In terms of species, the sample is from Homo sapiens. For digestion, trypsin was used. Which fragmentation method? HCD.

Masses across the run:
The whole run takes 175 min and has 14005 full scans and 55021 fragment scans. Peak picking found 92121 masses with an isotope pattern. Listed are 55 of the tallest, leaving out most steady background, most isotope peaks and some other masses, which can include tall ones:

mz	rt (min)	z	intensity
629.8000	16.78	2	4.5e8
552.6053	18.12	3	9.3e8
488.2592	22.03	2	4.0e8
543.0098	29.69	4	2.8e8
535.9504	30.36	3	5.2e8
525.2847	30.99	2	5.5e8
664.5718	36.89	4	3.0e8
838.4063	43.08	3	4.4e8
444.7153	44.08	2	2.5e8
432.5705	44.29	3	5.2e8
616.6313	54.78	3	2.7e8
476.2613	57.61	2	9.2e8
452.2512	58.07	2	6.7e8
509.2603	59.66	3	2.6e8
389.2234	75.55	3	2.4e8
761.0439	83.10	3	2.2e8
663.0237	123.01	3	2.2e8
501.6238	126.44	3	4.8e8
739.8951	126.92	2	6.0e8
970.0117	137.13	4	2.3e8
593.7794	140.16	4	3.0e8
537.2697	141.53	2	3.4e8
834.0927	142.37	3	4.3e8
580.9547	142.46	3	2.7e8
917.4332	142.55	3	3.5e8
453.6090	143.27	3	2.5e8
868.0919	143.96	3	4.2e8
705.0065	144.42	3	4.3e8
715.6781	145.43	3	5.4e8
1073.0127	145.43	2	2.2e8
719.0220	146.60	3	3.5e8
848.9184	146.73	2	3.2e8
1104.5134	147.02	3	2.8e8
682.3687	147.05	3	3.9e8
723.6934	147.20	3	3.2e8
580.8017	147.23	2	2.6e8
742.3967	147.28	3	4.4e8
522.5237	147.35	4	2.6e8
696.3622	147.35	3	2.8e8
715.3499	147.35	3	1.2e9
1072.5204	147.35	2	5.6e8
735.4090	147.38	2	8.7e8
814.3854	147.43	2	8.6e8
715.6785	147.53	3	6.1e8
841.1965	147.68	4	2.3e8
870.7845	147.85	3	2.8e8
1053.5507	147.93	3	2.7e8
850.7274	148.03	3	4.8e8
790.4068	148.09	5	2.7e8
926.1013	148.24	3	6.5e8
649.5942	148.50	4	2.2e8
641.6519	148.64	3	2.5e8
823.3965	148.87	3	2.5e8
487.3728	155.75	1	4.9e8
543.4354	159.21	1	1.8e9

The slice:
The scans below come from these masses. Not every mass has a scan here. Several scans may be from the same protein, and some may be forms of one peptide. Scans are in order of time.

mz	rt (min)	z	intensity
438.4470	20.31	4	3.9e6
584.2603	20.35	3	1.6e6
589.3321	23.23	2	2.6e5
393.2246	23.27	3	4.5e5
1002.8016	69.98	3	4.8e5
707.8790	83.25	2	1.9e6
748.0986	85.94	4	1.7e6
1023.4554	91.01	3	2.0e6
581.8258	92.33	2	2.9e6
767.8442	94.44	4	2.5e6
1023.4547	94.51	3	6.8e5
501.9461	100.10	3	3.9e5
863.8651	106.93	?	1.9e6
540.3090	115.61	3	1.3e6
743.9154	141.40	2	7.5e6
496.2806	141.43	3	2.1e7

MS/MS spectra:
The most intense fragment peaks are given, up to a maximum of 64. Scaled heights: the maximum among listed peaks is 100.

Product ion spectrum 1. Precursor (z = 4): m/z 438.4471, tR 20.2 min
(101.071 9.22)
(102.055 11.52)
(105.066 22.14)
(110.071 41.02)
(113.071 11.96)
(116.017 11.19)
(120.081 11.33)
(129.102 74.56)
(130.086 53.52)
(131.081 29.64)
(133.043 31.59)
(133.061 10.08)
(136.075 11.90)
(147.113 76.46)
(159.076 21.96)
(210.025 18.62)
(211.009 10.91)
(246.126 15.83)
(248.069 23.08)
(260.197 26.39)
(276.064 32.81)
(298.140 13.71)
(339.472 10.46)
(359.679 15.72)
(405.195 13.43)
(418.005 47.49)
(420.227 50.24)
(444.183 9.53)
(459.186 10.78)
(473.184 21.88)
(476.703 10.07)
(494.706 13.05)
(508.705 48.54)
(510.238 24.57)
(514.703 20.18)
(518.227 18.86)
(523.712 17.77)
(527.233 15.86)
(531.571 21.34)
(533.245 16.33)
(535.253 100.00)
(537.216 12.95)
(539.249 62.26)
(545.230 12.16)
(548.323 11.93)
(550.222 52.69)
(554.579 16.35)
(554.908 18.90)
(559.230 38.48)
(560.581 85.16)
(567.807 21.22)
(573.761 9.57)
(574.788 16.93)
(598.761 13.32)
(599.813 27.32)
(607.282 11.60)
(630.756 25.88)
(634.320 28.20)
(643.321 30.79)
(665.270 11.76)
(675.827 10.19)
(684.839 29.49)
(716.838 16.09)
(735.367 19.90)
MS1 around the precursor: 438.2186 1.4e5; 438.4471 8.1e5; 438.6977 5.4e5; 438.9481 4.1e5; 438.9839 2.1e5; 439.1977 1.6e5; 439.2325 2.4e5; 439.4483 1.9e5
Annotated peaks: y1+ +K at 147.113 | y2+ +L at 260.197 | y3+ +C[Carbamidomethyl] at 420.227 | y4+ +D at 535.253 | y5+ +V at 634.320 | y6+ +T at 735.367 | y9++ +RQE at 574.788 | y10++ +H at 643.321 | y11++ +M[Oxidation] at 716.838 | y12+++ +C[Carbamidomethyl] at 531.571 | y13+++ +S at 560.581 | b2+ +AS at 159.076 | b7++ at 444.183 | b8++ +E at 508.705 | b8+++ at 339.472 | b9++ +T at 559.230 | y1-H2O+ at 129.102 | y1-NH3+ at 130.086 | y4-NH3+ at 518.227 | y6-NH3++ at 359.679 | y11-CH4SO++ at 684.839 | b9-H2O++ at 550.222 | a2+ at 131.081 | int(SC[Carbamidomethyl]) at 248.069 | int(DC[Carbamidomethyl]) at 276.064 | imm(Q) at 101.071 | imm(E) at 102.055 | imm(H) at 110.071 | imm(C(cam)) at 133.043
Rank 1: ASC[Carbamidomethyl]M[Oxidation]HRQETVDC[Carbamidomethyl]LK
Certainty: 0.99

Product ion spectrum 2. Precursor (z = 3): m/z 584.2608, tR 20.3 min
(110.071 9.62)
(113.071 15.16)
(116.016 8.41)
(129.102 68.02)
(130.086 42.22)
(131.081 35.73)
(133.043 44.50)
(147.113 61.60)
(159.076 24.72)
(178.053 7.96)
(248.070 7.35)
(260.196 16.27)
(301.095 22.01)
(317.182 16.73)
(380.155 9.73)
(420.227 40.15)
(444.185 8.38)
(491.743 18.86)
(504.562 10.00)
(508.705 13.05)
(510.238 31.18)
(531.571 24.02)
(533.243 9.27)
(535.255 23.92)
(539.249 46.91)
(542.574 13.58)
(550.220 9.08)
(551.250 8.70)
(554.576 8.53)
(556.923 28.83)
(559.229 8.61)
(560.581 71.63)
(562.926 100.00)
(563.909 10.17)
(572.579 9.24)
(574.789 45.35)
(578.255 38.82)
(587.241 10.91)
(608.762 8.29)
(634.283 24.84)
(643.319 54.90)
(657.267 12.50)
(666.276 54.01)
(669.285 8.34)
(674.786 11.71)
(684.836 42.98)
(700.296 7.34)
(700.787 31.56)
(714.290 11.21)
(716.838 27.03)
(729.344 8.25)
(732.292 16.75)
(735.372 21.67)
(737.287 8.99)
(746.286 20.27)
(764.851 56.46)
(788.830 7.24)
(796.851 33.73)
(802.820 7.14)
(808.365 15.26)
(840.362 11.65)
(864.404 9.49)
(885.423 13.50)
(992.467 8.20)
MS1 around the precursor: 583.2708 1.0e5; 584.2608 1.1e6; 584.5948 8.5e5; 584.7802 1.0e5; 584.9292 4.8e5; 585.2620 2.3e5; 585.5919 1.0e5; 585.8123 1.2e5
The same neutral mass as scan 1, in a different charge state and at about the same time. Shared peaks include scan 1's y3+, y4+, y6+, y9++, y10++, y11++, y12+++ and y13+++.
Annotated peaks: y1+ +K at 147.113 | y2+ +L at 260.196 | y3+ +C[Carbamidomethyl] at 420.227 | y4+ +D at 535.255 | y6+ +TV at 735.372 | y7+ +E at 864.404 | y8+ +Q at 992.467 | y9++ +R at 574.789 | y10++ +H at 643.319 | y11++ +M[Oxidation] at 716.838 | y12++ +C[Carbamidomethyl] at 796.851 | y12+++ at 531.571 | y13++ +S at 840.362 | y13+++ at 560.581 | b2+ +AS at 159.076 | b6++ at 380.155 | b7++ +Q at 444.185 | b8++ +E at 508.705 | b9++ +T at 559.229 | b10++ +V at 608.762 | b11++ +D at 666.276 | b12++ +C[Carbamidomethyl] at 746.286 | y1-H2O+ at 129.102 | y1-NH3+ at 130.086 | y11-CH4SO++ at 684.836 | y12-CH4SO++ at 764.851 | y13-CH4SO++ at 808.365 | b3-H2O+ at 301.095 | b9-H2O++ at 550.220 | b11-H2O++ at 657.267 | b12-H2O++ at 737.287 | a2+ at 131.081 | p-CH4SO+++ at 562.926 | p-H2O+++ at 578.255 | int(SC[Carbamidomethyl]) at 248.070 | imm(H) at 110.071 | imm(C(cam)) at 133.043
Rank 1: ASC[Carbamidomethyl]M[Oxidation]HRQETVDC[Carbamidomethyl]LK
Certainty: 0.99

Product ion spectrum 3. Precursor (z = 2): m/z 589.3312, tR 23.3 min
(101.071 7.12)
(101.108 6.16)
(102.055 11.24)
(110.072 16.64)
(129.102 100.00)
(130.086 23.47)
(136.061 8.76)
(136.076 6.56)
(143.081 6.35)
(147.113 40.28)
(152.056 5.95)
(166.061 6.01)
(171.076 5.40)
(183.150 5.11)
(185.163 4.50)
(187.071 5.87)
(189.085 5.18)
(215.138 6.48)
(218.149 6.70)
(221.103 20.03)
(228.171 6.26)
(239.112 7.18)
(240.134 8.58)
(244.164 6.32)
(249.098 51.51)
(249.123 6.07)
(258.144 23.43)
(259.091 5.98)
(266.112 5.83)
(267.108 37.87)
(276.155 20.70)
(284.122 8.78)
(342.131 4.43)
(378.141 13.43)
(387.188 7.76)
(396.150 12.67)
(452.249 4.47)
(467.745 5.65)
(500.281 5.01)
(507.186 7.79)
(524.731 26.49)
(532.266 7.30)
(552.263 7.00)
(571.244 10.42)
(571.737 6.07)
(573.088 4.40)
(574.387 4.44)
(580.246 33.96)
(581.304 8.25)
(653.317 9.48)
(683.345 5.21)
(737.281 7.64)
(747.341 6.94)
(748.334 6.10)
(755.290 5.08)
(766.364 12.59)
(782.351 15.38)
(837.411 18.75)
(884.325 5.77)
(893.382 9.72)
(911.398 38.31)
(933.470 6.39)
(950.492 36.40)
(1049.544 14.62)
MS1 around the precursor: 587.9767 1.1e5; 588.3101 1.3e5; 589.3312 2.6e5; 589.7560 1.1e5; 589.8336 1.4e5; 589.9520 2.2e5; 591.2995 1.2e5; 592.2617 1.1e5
Annotated peaks: y1+ +K at 147.113 | y2+ +A at 218.149 | y4+ +YA at 452.249 | y7+ +GQE at 766.364 | y8+ +A at 837.411 | y9+ +L at 950.492 | b2+ +KV at 228.171 | y1-H2O+ at 129.102 | y1-NH3+ at 130.086 | y9-NH3+ at 933.470 | a1+ at 101.108 | imm(Q) at 101.071 | imm(E) at 102.055 | imm(Y) at 136.076
Rank 1: KVLAGQEYAAK
Certainty: 0.99

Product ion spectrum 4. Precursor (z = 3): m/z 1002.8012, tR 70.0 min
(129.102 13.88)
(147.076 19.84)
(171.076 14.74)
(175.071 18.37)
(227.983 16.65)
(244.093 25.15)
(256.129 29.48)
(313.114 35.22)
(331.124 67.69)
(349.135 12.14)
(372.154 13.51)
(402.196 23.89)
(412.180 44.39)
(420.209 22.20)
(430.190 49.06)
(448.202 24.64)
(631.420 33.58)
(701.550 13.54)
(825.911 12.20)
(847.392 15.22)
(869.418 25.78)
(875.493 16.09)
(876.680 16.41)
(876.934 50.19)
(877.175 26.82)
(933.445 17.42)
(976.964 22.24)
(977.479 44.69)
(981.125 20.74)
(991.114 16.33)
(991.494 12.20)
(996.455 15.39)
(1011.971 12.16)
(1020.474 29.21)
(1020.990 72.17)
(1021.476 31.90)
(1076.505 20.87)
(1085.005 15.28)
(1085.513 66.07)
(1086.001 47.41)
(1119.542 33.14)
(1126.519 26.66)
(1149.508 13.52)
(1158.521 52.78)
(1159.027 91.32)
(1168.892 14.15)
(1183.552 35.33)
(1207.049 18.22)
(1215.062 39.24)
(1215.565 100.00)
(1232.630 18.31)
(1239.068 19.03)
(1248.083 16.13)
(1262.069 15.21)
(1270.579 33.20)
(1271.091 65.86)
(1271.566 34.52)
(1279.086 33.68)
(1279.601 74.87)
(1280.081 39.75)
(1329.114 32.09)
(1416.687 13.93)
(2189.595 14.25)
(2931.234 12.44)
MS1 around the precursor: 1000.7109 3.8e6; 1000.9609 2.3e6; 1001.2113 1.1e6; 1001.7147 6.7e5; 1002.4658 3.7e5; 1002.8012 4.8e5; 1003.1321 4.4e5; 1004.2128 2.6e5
Annotated peaks: y5+ at 631.420 | y7+ +ED at 875.493 | y9+ +ED at 1119.542 | y10+ +I at 1232.630 | y16++ at 933.445 | y17++ +S at 976.964 | y18++ +S at 1020.474 | y19++ +E at 1085.005 | y20++ +M[Oxidation] at 1158.521 | y21++ +L at 1215.062 | y22++ +Q at 1279.086 | b2+ +SS at 175.071 | b4+ +SS at 349.135 | b5+ +V at 448.202 | y1-H2O+ at 129.102 | y18-NH3++ at 1011.971 | y19-NH3++ at 1076.505 | y20-CH4SO++ at 1126.519 | y20-H2O++ at 1149.508 | y22-NH3++ at 1270.579 | b3-H2O+ at 244.093 | b4-H2O+ at 331.124 | b5-H2O+ at 430.190 | a2+ at 147.076 | a5+ at 420.209 | p-NH3+++ at 996.455 | int(SSVQ) at 402.196 | y19++ isotope at 1085.513 | y20++ isotope at 1159.027 | y21++ isotope at 1215.565 | y22-NH3++ isotope at 1271.091
Rank 1: SSSSVQLM[Oxidation]ESSESTNTTIEDEDTKVRK at M+2
Certainty: 0.95

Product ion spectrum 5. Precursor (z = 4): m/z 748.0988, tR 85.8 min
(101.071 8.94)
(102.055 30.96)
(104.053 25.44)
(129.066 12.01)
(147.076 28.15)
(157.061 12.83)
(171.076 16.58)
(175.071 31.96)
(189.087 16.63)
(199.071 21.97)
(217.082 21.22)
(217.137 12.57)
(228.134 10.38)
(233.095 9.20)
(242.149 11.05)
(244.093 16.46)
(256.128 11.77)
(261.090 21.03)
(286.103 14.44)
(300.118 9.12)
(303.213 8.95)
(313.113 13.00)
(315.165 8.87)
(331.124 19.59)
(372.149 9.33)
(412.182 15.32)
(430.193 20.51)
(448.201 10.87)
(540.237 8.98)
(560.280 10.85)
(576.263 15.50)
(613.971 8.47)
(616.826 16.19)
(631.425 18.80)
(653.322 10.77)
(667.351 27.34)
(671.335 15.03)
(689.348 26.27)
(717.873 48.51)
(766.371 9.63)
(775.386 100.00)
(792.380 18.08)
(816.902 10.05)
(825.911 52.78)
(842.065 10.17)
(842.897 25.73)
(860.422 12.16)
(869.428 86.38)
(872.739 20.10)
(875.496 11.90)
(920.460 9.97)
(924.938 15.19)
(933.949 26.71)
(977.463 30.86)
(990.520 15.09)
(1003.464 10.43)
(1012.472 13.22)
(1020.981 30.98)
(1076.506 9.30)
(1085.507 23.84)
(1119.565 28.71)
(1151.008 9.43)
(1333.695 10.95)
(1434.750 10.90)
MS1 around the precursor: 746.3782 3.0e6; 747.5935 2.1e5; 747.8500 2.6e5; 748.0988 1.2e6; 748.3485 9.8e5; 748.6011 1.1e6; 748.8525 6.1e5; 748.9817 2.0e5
Annotated peaks: y2+ +RK at 303.213 | y5+ +TKV at 631.425 | y7+ +ED at 875.496 | y8+ +D at 990.520 | y9+ +E at 1119.565 | y9++ at 560.280 | y10++ +I at 616.826 | y11+ +T at 1333.695 | y11++ at 667.351 | y12+ +T at 1434.750 | y12++ at 717.873 | y13++ +N[Deamidated] at 775.386 | y14++ +T at 825.911 | y15++ +S at 869.428 | y16++ +E at 933.949 | y17++ +S at 977.463 | y18++ +S at 1020.981 | y19++ +E at 1085.507 | b2+ +SS at 175.071 | b5+ +SSV at 448.201 | b6+ +Q at 576.263 | b7+ +L at 689.348 | y14-H2O++ at 816.902 | y15-H2O++ at 860.422 | y16-H2O++ at 924.938 | y18-NH3++ at 1012.472 | y19-H2O++ at 1076.506 | b2-H2O+ at 157.061 | b3-H2O+ at 244.093 | b4-H2O+ at 331.124 | b5-H2O+ at 430.193 | b7-H2O+ at 671.335 | a2+ at 147.076 | int(ST-H2O) at 171.076 | int(ST) at 189.087 | int(ES-H2O) at 199.071 | int(ES) at 217.082 | int(VQ) at 228.134 | int(ME-CO) at 233.095 | int(QL) at 242.149 | int(ME) at 261.090 | int(SVQ) at 315.165 | imm(Q) at 101.071 | imm(E) at 102.055 | imm(M) at 104.053
Rank 1: SSSSVQLMESSESTN[Deamidated]TTIEDEDTKVRK
Certainty: 0.99

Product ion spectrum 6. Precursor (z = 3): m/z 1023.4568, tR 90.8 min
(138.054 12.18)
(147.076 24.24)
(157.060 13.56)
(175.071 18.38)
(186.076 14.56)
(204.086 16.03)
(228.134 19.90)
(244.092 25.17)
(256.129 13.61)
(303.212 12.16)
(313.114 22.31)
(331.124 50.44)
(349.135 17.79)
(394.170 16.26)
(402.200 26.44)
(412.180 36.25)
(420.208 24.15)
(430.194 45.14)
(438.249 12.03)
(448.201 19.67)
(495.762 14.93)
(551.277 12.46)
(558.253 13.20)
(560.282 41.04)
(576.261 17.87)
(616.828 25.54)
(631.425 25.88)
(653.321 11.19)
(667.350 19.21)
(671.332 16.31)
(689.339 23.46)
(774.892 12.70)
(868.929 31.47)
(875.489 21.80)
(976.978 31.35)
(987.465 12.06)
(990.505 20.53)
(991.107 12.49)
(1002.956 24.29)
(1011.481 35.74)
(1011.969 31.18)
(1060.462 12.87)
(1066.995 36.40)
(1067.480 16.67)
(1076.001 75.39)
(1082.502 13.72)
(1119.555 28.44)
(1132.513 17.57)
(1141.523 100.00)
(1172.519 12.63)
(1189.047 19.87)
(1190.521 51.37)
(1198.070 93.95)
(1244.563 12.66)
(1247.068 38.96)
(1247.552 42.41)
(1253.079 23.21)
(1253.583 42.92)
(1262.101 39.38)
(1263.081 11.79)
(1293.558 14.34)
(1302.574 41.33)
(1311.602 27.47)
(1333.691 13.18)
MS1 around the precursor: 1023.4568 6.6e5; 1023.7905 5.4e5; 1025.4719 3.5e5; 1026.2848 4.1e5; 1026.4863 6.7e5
Compared with scan 5, the neutral mass is about 78.98 Da heavier. Shared peaks include that scan's y5+, y7+, y8+, y9+, y9++, y10++, y11+ and y11++. Moved by the same mass, divided by the ion's charge: scan 5's y18++ to 1060.462.
Annotated peaks: y2+ +RK at 303.212 | y5+ +TKV at 631.425 | y7+ +ED at 875.489 | y7++ at 438.249 | y8+ +D at 990.505 | y8++ at 495.762 | y9+ +E at 1119.555 | y9++ at 560.282 | y10++ +I at 616.828 | y11+ +T at 1333.691 | y11++ at 667.350 | y13++ +NT at 774.892 | y15++ +ST at 868.929 | y17++ +SE at 976.978 | y18++ +S[Phospho] at 1060.462 | y20++ +ME at 1190.521 | y21++ +L at 1247.068 | b2+ +SS at 175.071 | b4+ +SS at 349.135 | b5+ +V at 448.201 | b6+ +Q at 576.261 | b7+ +L at 689.339 | y9-H2O++ at 551.277 | y18-H3PO4++ at 1011.481 | y19-H3PO4++ at 1076.001 | y20-H3PO4++ at 1141.523 | y21-H3PO4++ at 1198.070 | y22-H3PO4++ at 1262.101 | y22-NH3++ at 1302.574 | b2-H2O+ at 157.060 | b3-H2O+ at 244.092 | b4-H2O+ at 331.124 | b5-H2O+ at 430.194 | b6-H2O+ at 558.253 | b7-H2O+ at 671.332 | a2+ at 147.076 | a5+ at 420.208 | int(VQ) at 228.134
Rank 1: SSSSVQLMES[Phospho]SESTNTTIEDEDTKVRK
Certainty: 0.80
Other contenders: SSSSVQLMESS[Phospho]ESTNTTIEDEDTKVRK (0.15)
Positional isomers that this scan does not fully resolve.

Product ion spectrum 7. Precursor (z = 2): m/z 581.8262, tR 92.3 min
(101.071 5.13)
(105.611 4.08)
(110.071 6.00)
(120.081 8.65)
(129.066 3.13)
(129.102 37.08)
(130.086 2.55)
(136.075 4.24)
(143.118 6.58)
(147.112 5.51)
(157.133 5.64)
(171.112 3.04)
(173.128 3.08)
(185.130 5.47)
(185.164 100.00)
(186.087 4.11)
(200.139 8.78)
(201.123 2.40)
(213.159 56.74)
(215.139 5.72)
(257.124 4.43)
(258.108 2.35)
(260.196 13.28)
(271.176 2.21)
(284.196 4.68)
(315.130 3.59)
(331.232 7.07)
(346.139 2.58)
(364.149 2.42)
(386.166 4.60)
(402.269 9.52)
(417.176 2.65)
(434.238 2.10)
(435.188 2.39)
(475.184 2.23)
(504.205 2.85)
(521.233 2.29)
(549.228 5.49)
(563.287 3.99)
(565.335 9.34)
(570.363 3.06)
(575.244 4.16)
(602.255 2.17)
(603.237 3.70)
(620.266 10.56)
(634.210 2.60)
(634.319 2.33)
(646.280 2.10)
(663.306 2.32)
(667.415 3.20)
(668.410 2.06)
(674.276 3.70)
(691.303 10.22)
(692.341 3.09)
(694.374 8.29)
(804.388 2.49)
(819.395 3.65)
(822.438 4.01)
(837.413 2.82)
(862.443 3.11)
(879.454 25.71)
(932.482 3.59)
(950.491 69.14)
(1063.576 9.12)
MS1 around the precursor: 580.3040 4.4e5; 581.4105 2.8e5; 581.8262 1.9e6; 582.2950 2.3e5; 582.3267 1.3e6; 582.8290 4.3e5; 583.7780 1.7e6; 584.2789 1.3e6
Annotated peaks: y2+ +KI at 260.196 | y3+ +A at 331.232 | y4+ +A at 402.269 | y5+ +Y at 565.335 | y6+ +E at 694.374 | y7+ +Q at 822.438 | y8+ +G at 879.454 | y9+ +A at 950.491 | y10+ +L at 1063.576 | b2+ +VL at 213.159 | b3+ +A at 284.196 | y9-H2O+ at 932.482 | a2+ at 185.164 | int(AG) at 129.066 | int(LA-CO) at 157.133 | int(LA) at 185.130 | int(GQ) at 186.087 | int(AK) at 200.139 | int(AGQ) at 257.124 | int(QE) at 258.108 | int(AAK) at 271.176 | int(GQE) at 315.130 | int(EYA-H2O) at 346.139 | int(EYA) at 364.149 | int(AGQE) at 386.166 | int(YAAK) at 434.238 | int(EYAA) at 435.188 | imm(Q) at 101.071 | imm(Y) at 136.075
Rank 1: VLAGQEYAAKI
Certainty: 0.99

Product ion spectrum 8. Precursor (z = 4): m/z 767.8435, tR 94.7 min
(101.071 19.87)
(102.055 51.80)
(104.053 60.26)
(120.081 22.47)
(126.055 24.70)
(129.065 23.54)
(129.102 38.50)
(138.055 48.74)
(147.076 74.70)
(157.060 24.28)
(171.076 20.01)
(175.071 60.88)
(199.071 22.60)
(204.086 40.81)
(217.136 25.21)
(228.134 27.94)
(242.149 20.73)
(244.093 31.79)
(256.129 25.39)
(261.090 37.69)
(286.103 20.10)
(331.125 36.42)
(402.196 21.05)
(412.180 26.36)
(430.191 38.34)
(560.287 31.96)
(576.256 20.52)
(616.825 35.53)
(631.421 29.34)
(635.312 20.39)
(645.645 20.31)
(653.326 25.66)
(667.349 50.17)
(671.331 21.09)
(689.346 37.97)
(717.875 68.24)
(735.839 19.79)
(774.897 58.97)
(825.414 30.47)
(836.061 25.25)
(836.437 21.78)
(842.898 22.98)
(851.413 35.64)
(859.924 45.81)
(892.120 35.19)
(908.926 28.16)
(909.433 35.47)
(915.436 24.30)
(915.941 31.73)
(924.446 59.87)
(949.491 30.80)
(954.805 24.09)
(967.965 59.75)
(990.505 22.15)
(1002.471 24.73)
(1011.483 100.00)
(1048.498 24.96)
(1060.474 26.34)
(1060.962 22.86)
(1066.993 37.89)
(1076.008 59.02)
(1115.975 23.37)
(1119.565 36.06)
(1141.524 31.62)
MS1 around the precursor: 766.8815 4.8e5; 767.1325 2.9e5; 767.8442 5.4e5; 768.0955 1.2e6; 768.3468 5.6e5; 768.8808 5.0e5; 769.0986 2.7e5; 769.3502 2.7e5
Relative to scan 5, the neutral mass is about 78.98 Da heavier. Recurring here: that scan's b7+, y5+, y8+, y9+, y9++, y10++, y11++ and y12++. Moved by the same mass, divided by the ion's charge: that scan's y15++ to 908.926, y18++ to 1060.474.
Annotated peaks: y5+ at 631.421 | y8+ +DED at 990.505 | y9+ +E at 1119.565 | y9++ at 560.287 | y10++ +I at 616.825 | y11++ +T at 667.349 | y12++ +T at 717.875 | y13++ +N at 774.897 | y14++ +T at 825.414 | y15++ +S[Phospho] at 908.926 | y18++ +SSE at 1060.474 | b2+ +SS at 175.071 | b6+ at 576.256 | b7+ +L at 689.346 | y1-H2O+ at 129.102 | y15-H3PO4++ at 859.924 | y16-H3PO4++ at 924.446 | y17-H3PO4++ at 967.965 | y18-H3PO4++ at 1011.483 | y19-H3PO4++ at 1076.008 | y19-H2O++ at 1115.975 | y20-H3PO4++ at 1141.524 | b2-H2O+ at 157.060 | b3-H2O+ at 244.093 | b4-H2O+ at 331.125 | b5-H2O+ at 430.191 | b7-H2O+ at 671.331 | a2+ at 147.076 | int(VQ) at 228.134 | int(QL) at 242.149 | int(ME) at 261.090 | int(SSVQ) at 402.196 | imm(Q) at 101.071 | imm(E) at 102.055 | imm(M) at 104.053 | y15++ isotope at 909.433
Rank 1: SSSSVQLMESSES[Phospho]TNTTIEDEDTKVRK
Certainty: 0.85
Other contenders: SSSSVQLMESSEST[Phospho]NTTIEDEDTKVRK (0.10)
Positional isomers that this scan does not fully resolve.

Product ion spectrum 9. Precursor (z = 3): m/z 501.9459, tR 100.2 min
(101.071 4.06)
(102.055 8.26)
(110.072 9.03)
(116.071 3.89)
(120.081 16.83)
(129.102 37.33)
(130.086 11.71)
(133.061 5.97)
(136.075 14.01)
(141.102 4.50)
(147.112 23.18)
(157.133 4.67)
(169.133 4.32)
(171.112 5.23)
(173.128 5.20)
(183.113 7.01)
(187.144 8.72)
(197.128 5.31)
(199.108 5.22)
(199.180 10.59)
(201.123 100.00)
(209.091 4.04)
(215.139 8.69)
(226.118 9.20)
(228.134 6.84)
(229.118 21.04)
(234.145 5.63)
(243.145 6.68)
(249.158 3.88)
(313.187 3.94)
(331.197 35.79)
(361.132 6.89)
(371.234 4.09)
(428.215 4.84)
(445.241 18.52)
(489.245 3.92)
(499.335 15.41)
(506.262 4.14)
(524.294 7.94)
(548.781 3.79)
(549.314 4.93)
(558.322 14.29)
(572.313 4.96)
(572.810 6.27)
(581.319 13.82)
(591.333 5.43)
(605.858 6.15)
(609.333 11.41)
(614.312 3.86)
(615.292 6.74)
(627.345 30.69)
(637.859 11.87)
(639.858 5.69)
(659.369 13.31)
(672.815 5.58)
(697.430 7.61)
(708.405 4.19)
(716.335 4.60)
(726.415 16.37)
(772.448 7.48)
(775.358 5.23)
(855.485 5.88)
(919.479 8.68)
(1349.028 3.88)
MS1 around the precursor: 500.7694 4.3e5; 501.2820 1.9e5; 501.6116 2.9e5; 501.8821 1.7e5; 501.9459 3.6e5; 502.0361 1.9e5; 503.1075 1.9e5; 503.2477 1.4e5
Annotated peaks: y1+ +K at 147.112 | y2+ +S at 234.145 | y3+ +P at 331.197 | y4+ +N at 445.241 | y5+ +I at 558.322 | y6+ +T at 659.369 | y7+ +L at 772.448 | y8+ +M[Oxidation] at 919.479 | y9++ +K at 524.294 | y10++ +N at 581.319 | y11++ +I at 637.859 | b2+ +DL at 229.118 | y1-H2O+ at 129.102 | y1-NH3+ at 130.086 | y3-H2O+ at 313.187 | y4-NH3+ at 428.215 | y8-CH4SO+ at 855.485 | y10-CH4SO++ at 549.314 | y10-H2O++ at 572.313 | y10-NH3++ at 572.810 | y11-CH4SO++ at 605.858 | a2+ at 201.123 | int(LT-CO) at 187.144 | int(LT-H2O) at 197.128 | int(LT) at 215.139 | int(IN) at 228.134 | int(NK) at 243.145
Rank 1: DLINKM[Oxidation]LTINPSK at M+1
Certainty: 0.99

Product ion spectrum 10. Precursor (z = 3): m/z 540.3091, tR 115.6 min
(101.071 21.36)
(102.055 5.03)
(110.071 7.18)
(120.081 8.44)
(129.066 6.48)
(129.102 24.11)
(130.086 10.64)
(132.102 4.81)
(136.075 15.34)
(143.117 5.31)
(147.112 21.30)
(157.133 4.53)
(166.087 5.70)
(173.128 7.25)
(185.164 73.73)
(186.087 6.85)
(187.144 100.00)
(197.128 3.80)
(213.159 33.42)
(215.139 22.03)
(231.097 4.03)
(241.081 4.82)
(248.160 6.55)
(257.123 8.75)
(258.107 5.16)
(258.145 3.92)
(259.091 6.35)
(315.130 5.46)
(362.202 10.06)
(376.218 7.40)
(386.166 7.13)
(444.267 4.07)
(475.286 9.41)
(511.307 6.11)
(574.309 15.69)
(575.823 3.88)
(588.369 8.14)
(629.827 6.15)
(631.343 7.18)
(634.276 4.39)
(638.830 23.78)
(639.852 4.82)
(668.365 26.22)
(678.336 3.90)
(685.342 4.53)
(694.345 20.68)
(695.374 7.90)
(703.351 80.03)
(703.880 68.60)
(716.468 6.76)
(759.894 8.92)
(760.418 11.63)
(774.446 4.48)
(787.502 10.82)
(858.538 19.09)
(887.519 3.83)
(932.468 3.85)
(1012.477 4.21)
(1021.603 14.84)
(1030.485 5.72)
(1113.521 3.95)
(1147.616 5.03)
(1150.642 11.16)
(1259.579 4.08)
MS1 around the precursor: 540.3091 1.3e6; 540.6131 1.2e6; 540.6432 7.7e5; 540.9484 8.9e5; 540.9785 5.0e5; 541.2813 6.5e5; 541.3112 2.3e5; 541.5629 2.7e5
Against scan 7, this peptide measures about 456.27 Da heavier. Recurring here: scan 7's b2+. Moved by the same mass: that scan's y2+ to 716.468 (y6+ here), y3+ to 787.502 (y7+ here), y4+ to 858.538 (y8+ here), y5+ to 1021.603 (y9+ here), y6+ to 1150.642 (y10+ here).
Annotated peaks: y1+ +K at 147.112 | y2+ +T at 248.160 | y3+ +N at 362.202 | y4+ +I at 475.286 | y5+ +I at 588.369 | y6+ +K at 716.468 | y7+ +A at 787.502 | y8+ +A at 858.538 | y9+ +Y at 1021.603 | y9++ at 511.307 | y10+ +E at 1150.642 | y10++ at 575.823 | y11++ +Q at 639.852 | y12++ +G at 668.365 | y13++ +A at 703.880 | y14++ +L at 760.418 | b2+ +VL at 213.159 | y1-H2O+ at 129.102 | y1-NH3+ at 130.086 | y11-NH3++ at 631.343 | y13-NH3++ at 695.374 | a2+ at 185.164 | int(AG) at 129.066 | int(GQ) at 186.087 | int(AGQ) at 257.123 | int(QE) at 258.107 | int(GQE) at 315.130 | int(AGQE) at 386.166 | imm(Q) at 101.071 | imm(E) at 102.055 | imm(Y) at 136.075
Rank 1: VLAGQEYAAKIINTK
Certainty: 0.99

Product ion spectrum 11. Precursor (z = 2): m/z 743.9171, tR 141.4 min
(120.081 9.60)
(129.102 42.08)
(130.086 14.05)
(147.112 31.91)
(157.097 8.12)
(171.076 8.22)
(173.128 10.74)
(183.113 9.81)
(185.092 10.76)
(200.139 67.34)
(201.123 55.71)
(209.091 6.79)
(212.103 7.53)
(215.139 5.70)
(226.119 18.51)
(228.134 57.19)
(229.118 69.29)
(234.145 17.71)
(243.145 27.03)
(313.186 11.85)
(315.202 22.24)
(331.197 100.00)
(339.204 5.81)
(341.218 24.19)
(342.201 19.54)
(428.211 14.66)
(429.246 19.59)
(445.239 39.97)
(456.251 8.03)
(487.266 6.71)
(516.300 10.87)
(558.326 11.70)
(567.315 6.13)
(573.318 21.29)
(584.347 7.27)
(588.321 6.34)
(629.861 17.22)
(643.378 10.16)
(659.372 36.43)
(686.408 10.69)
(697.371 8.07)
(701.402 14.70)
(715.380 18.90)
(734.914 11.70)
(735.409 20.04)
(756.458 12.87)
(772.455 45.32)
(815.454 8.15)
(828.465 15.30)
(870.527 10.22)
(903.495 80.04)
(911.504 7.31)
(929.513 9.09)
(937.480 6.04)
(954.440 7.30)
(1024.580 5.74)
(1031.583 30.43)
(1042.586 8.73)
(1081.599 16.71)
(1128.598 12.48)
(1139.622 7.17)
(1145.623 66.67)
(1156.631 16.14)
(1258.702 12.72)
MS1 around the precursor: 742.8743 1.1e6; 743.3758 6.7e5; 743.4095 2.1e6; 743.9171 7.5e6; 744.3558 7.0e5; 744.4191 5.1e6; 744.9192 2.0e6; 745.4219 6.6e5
Annotated peaks: y1+ +K at 147.112 | y2+ +S at 234.145 | y3+ +P at 331.197 | y4+ +N at 445.239 | y5+ +I at 558.326 | y6+ +T at 659.372 | y7+ +L at 772.455 | y8+ +M at 903.495 | y9+ +K at 1031.583 | y9++ at 516.300 | y10+ +N at 1145.623 | y10++ at 573.318 | y11+ +I at 1258.702 | y11++ at 629.861 | y12++ +L at 686.408 | b2+ +DL at 229.118 | b3+ +I at 342.201 | b4+ +N at 456.251 | b5+ +K at 584.347 | b6+ +M at 715.380 | b7+ +L at 828.465 | b8+ +T at 929.513 | b9+ +I at 1042.586 | b10+ +N at 1156.631 | y1-H2O+ at 129.102 | y1-NH3+ at 130.086 | y3-H2O+ at 313.186 | y4-NH3+ at 428.211 | y10-NH3+ at 1128.598 | b5-NH3+ at 567.315 | b6-H2O+ at 697.371 | b8-H2O+ at 911.504 | b9-H2O+ at 1024.580 | b10-NH3+ at 1139.622 | a2+ at 201.123 | p-H2O++ at 734.914 | p-NH3++ at 735.409 | int(PS-CO) at 157.097 | int(PS) at 185.092 | int(IN-CO) at 200.139 | int(NP) at 212.103 | int(LT) at 215.139 | int(IN) at 228.134 | int(NK) at 243.145 | int(LIN) at 341.218 | int(INKM) at 487.266
Rank 1: DLINKMLTINPSK
Certainty: 0.99

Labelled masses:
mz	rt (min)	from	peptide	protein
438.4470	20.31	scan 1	ASC[Carbamidomethyl]M[Oxidation]HRQETVDC[Carbamidomethyl]LK	CAMK2A
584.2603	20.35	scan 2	ASC[Carbamidomethyl]M[Oxidation]HRQETVDC[Carbamidomethyl]LK	CAMK2A
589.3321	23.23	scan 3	KVLAGQEYAAK	CAMK2A
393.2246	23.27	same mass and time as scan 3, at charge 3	KVLAGQEYAAK	CAMK2A
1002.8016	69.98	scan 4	SSSSVQLM[Oxidation]ESSESTNTTIEDEDTKVRK at M+2	a variant or close relative of CAMK2A
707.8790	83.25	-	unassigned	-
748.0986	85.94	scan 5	SSSSVQLMESSESTN[Deamidated]TTIEDEDTKVRK	a variant or close relative of CAMK2A
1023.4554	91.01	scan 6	SSSSVQLMES[Phospho]SESTNTTIEDEDTKVRK (site uncertain)	a variant or close relative of CAMK2A
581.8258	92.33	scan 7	VLAGQEYAAKI	CAMK2A
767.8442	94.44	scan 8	SSSSVQLMESSES[Phospho]TNTTIEDEDTKVRK (site uncertain)	a variant or close relative of CAMK2A
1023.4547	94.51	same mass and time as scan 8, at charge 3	SSSSVQLMESSES[Phospho]TNTTIEDEDTKVRK (site uncertain)	a variant or close relative of CAMK2A
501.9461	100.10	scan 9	DLINKM[Oxidation]LTINPSK at M+1	CAMK2A
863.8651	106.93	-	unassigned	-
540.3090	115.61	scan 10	VLAGQEYAAKIINTK	CAMK2A
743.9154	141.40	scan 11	DLINKMLTINPSK	CAMK2A
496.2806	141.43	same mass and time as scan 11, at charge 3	DLINKMLTINPSK	CAMK2A

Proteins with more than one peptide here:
- Scans 1, 2, 3, 4, 5, 6, 7, 8, 9, 10 and 11: 6 peptides of Calcium/calmodulin-dependent protein kinase type II subunit alpha (CAMK2A, Q9UQM7) or of its close relatives.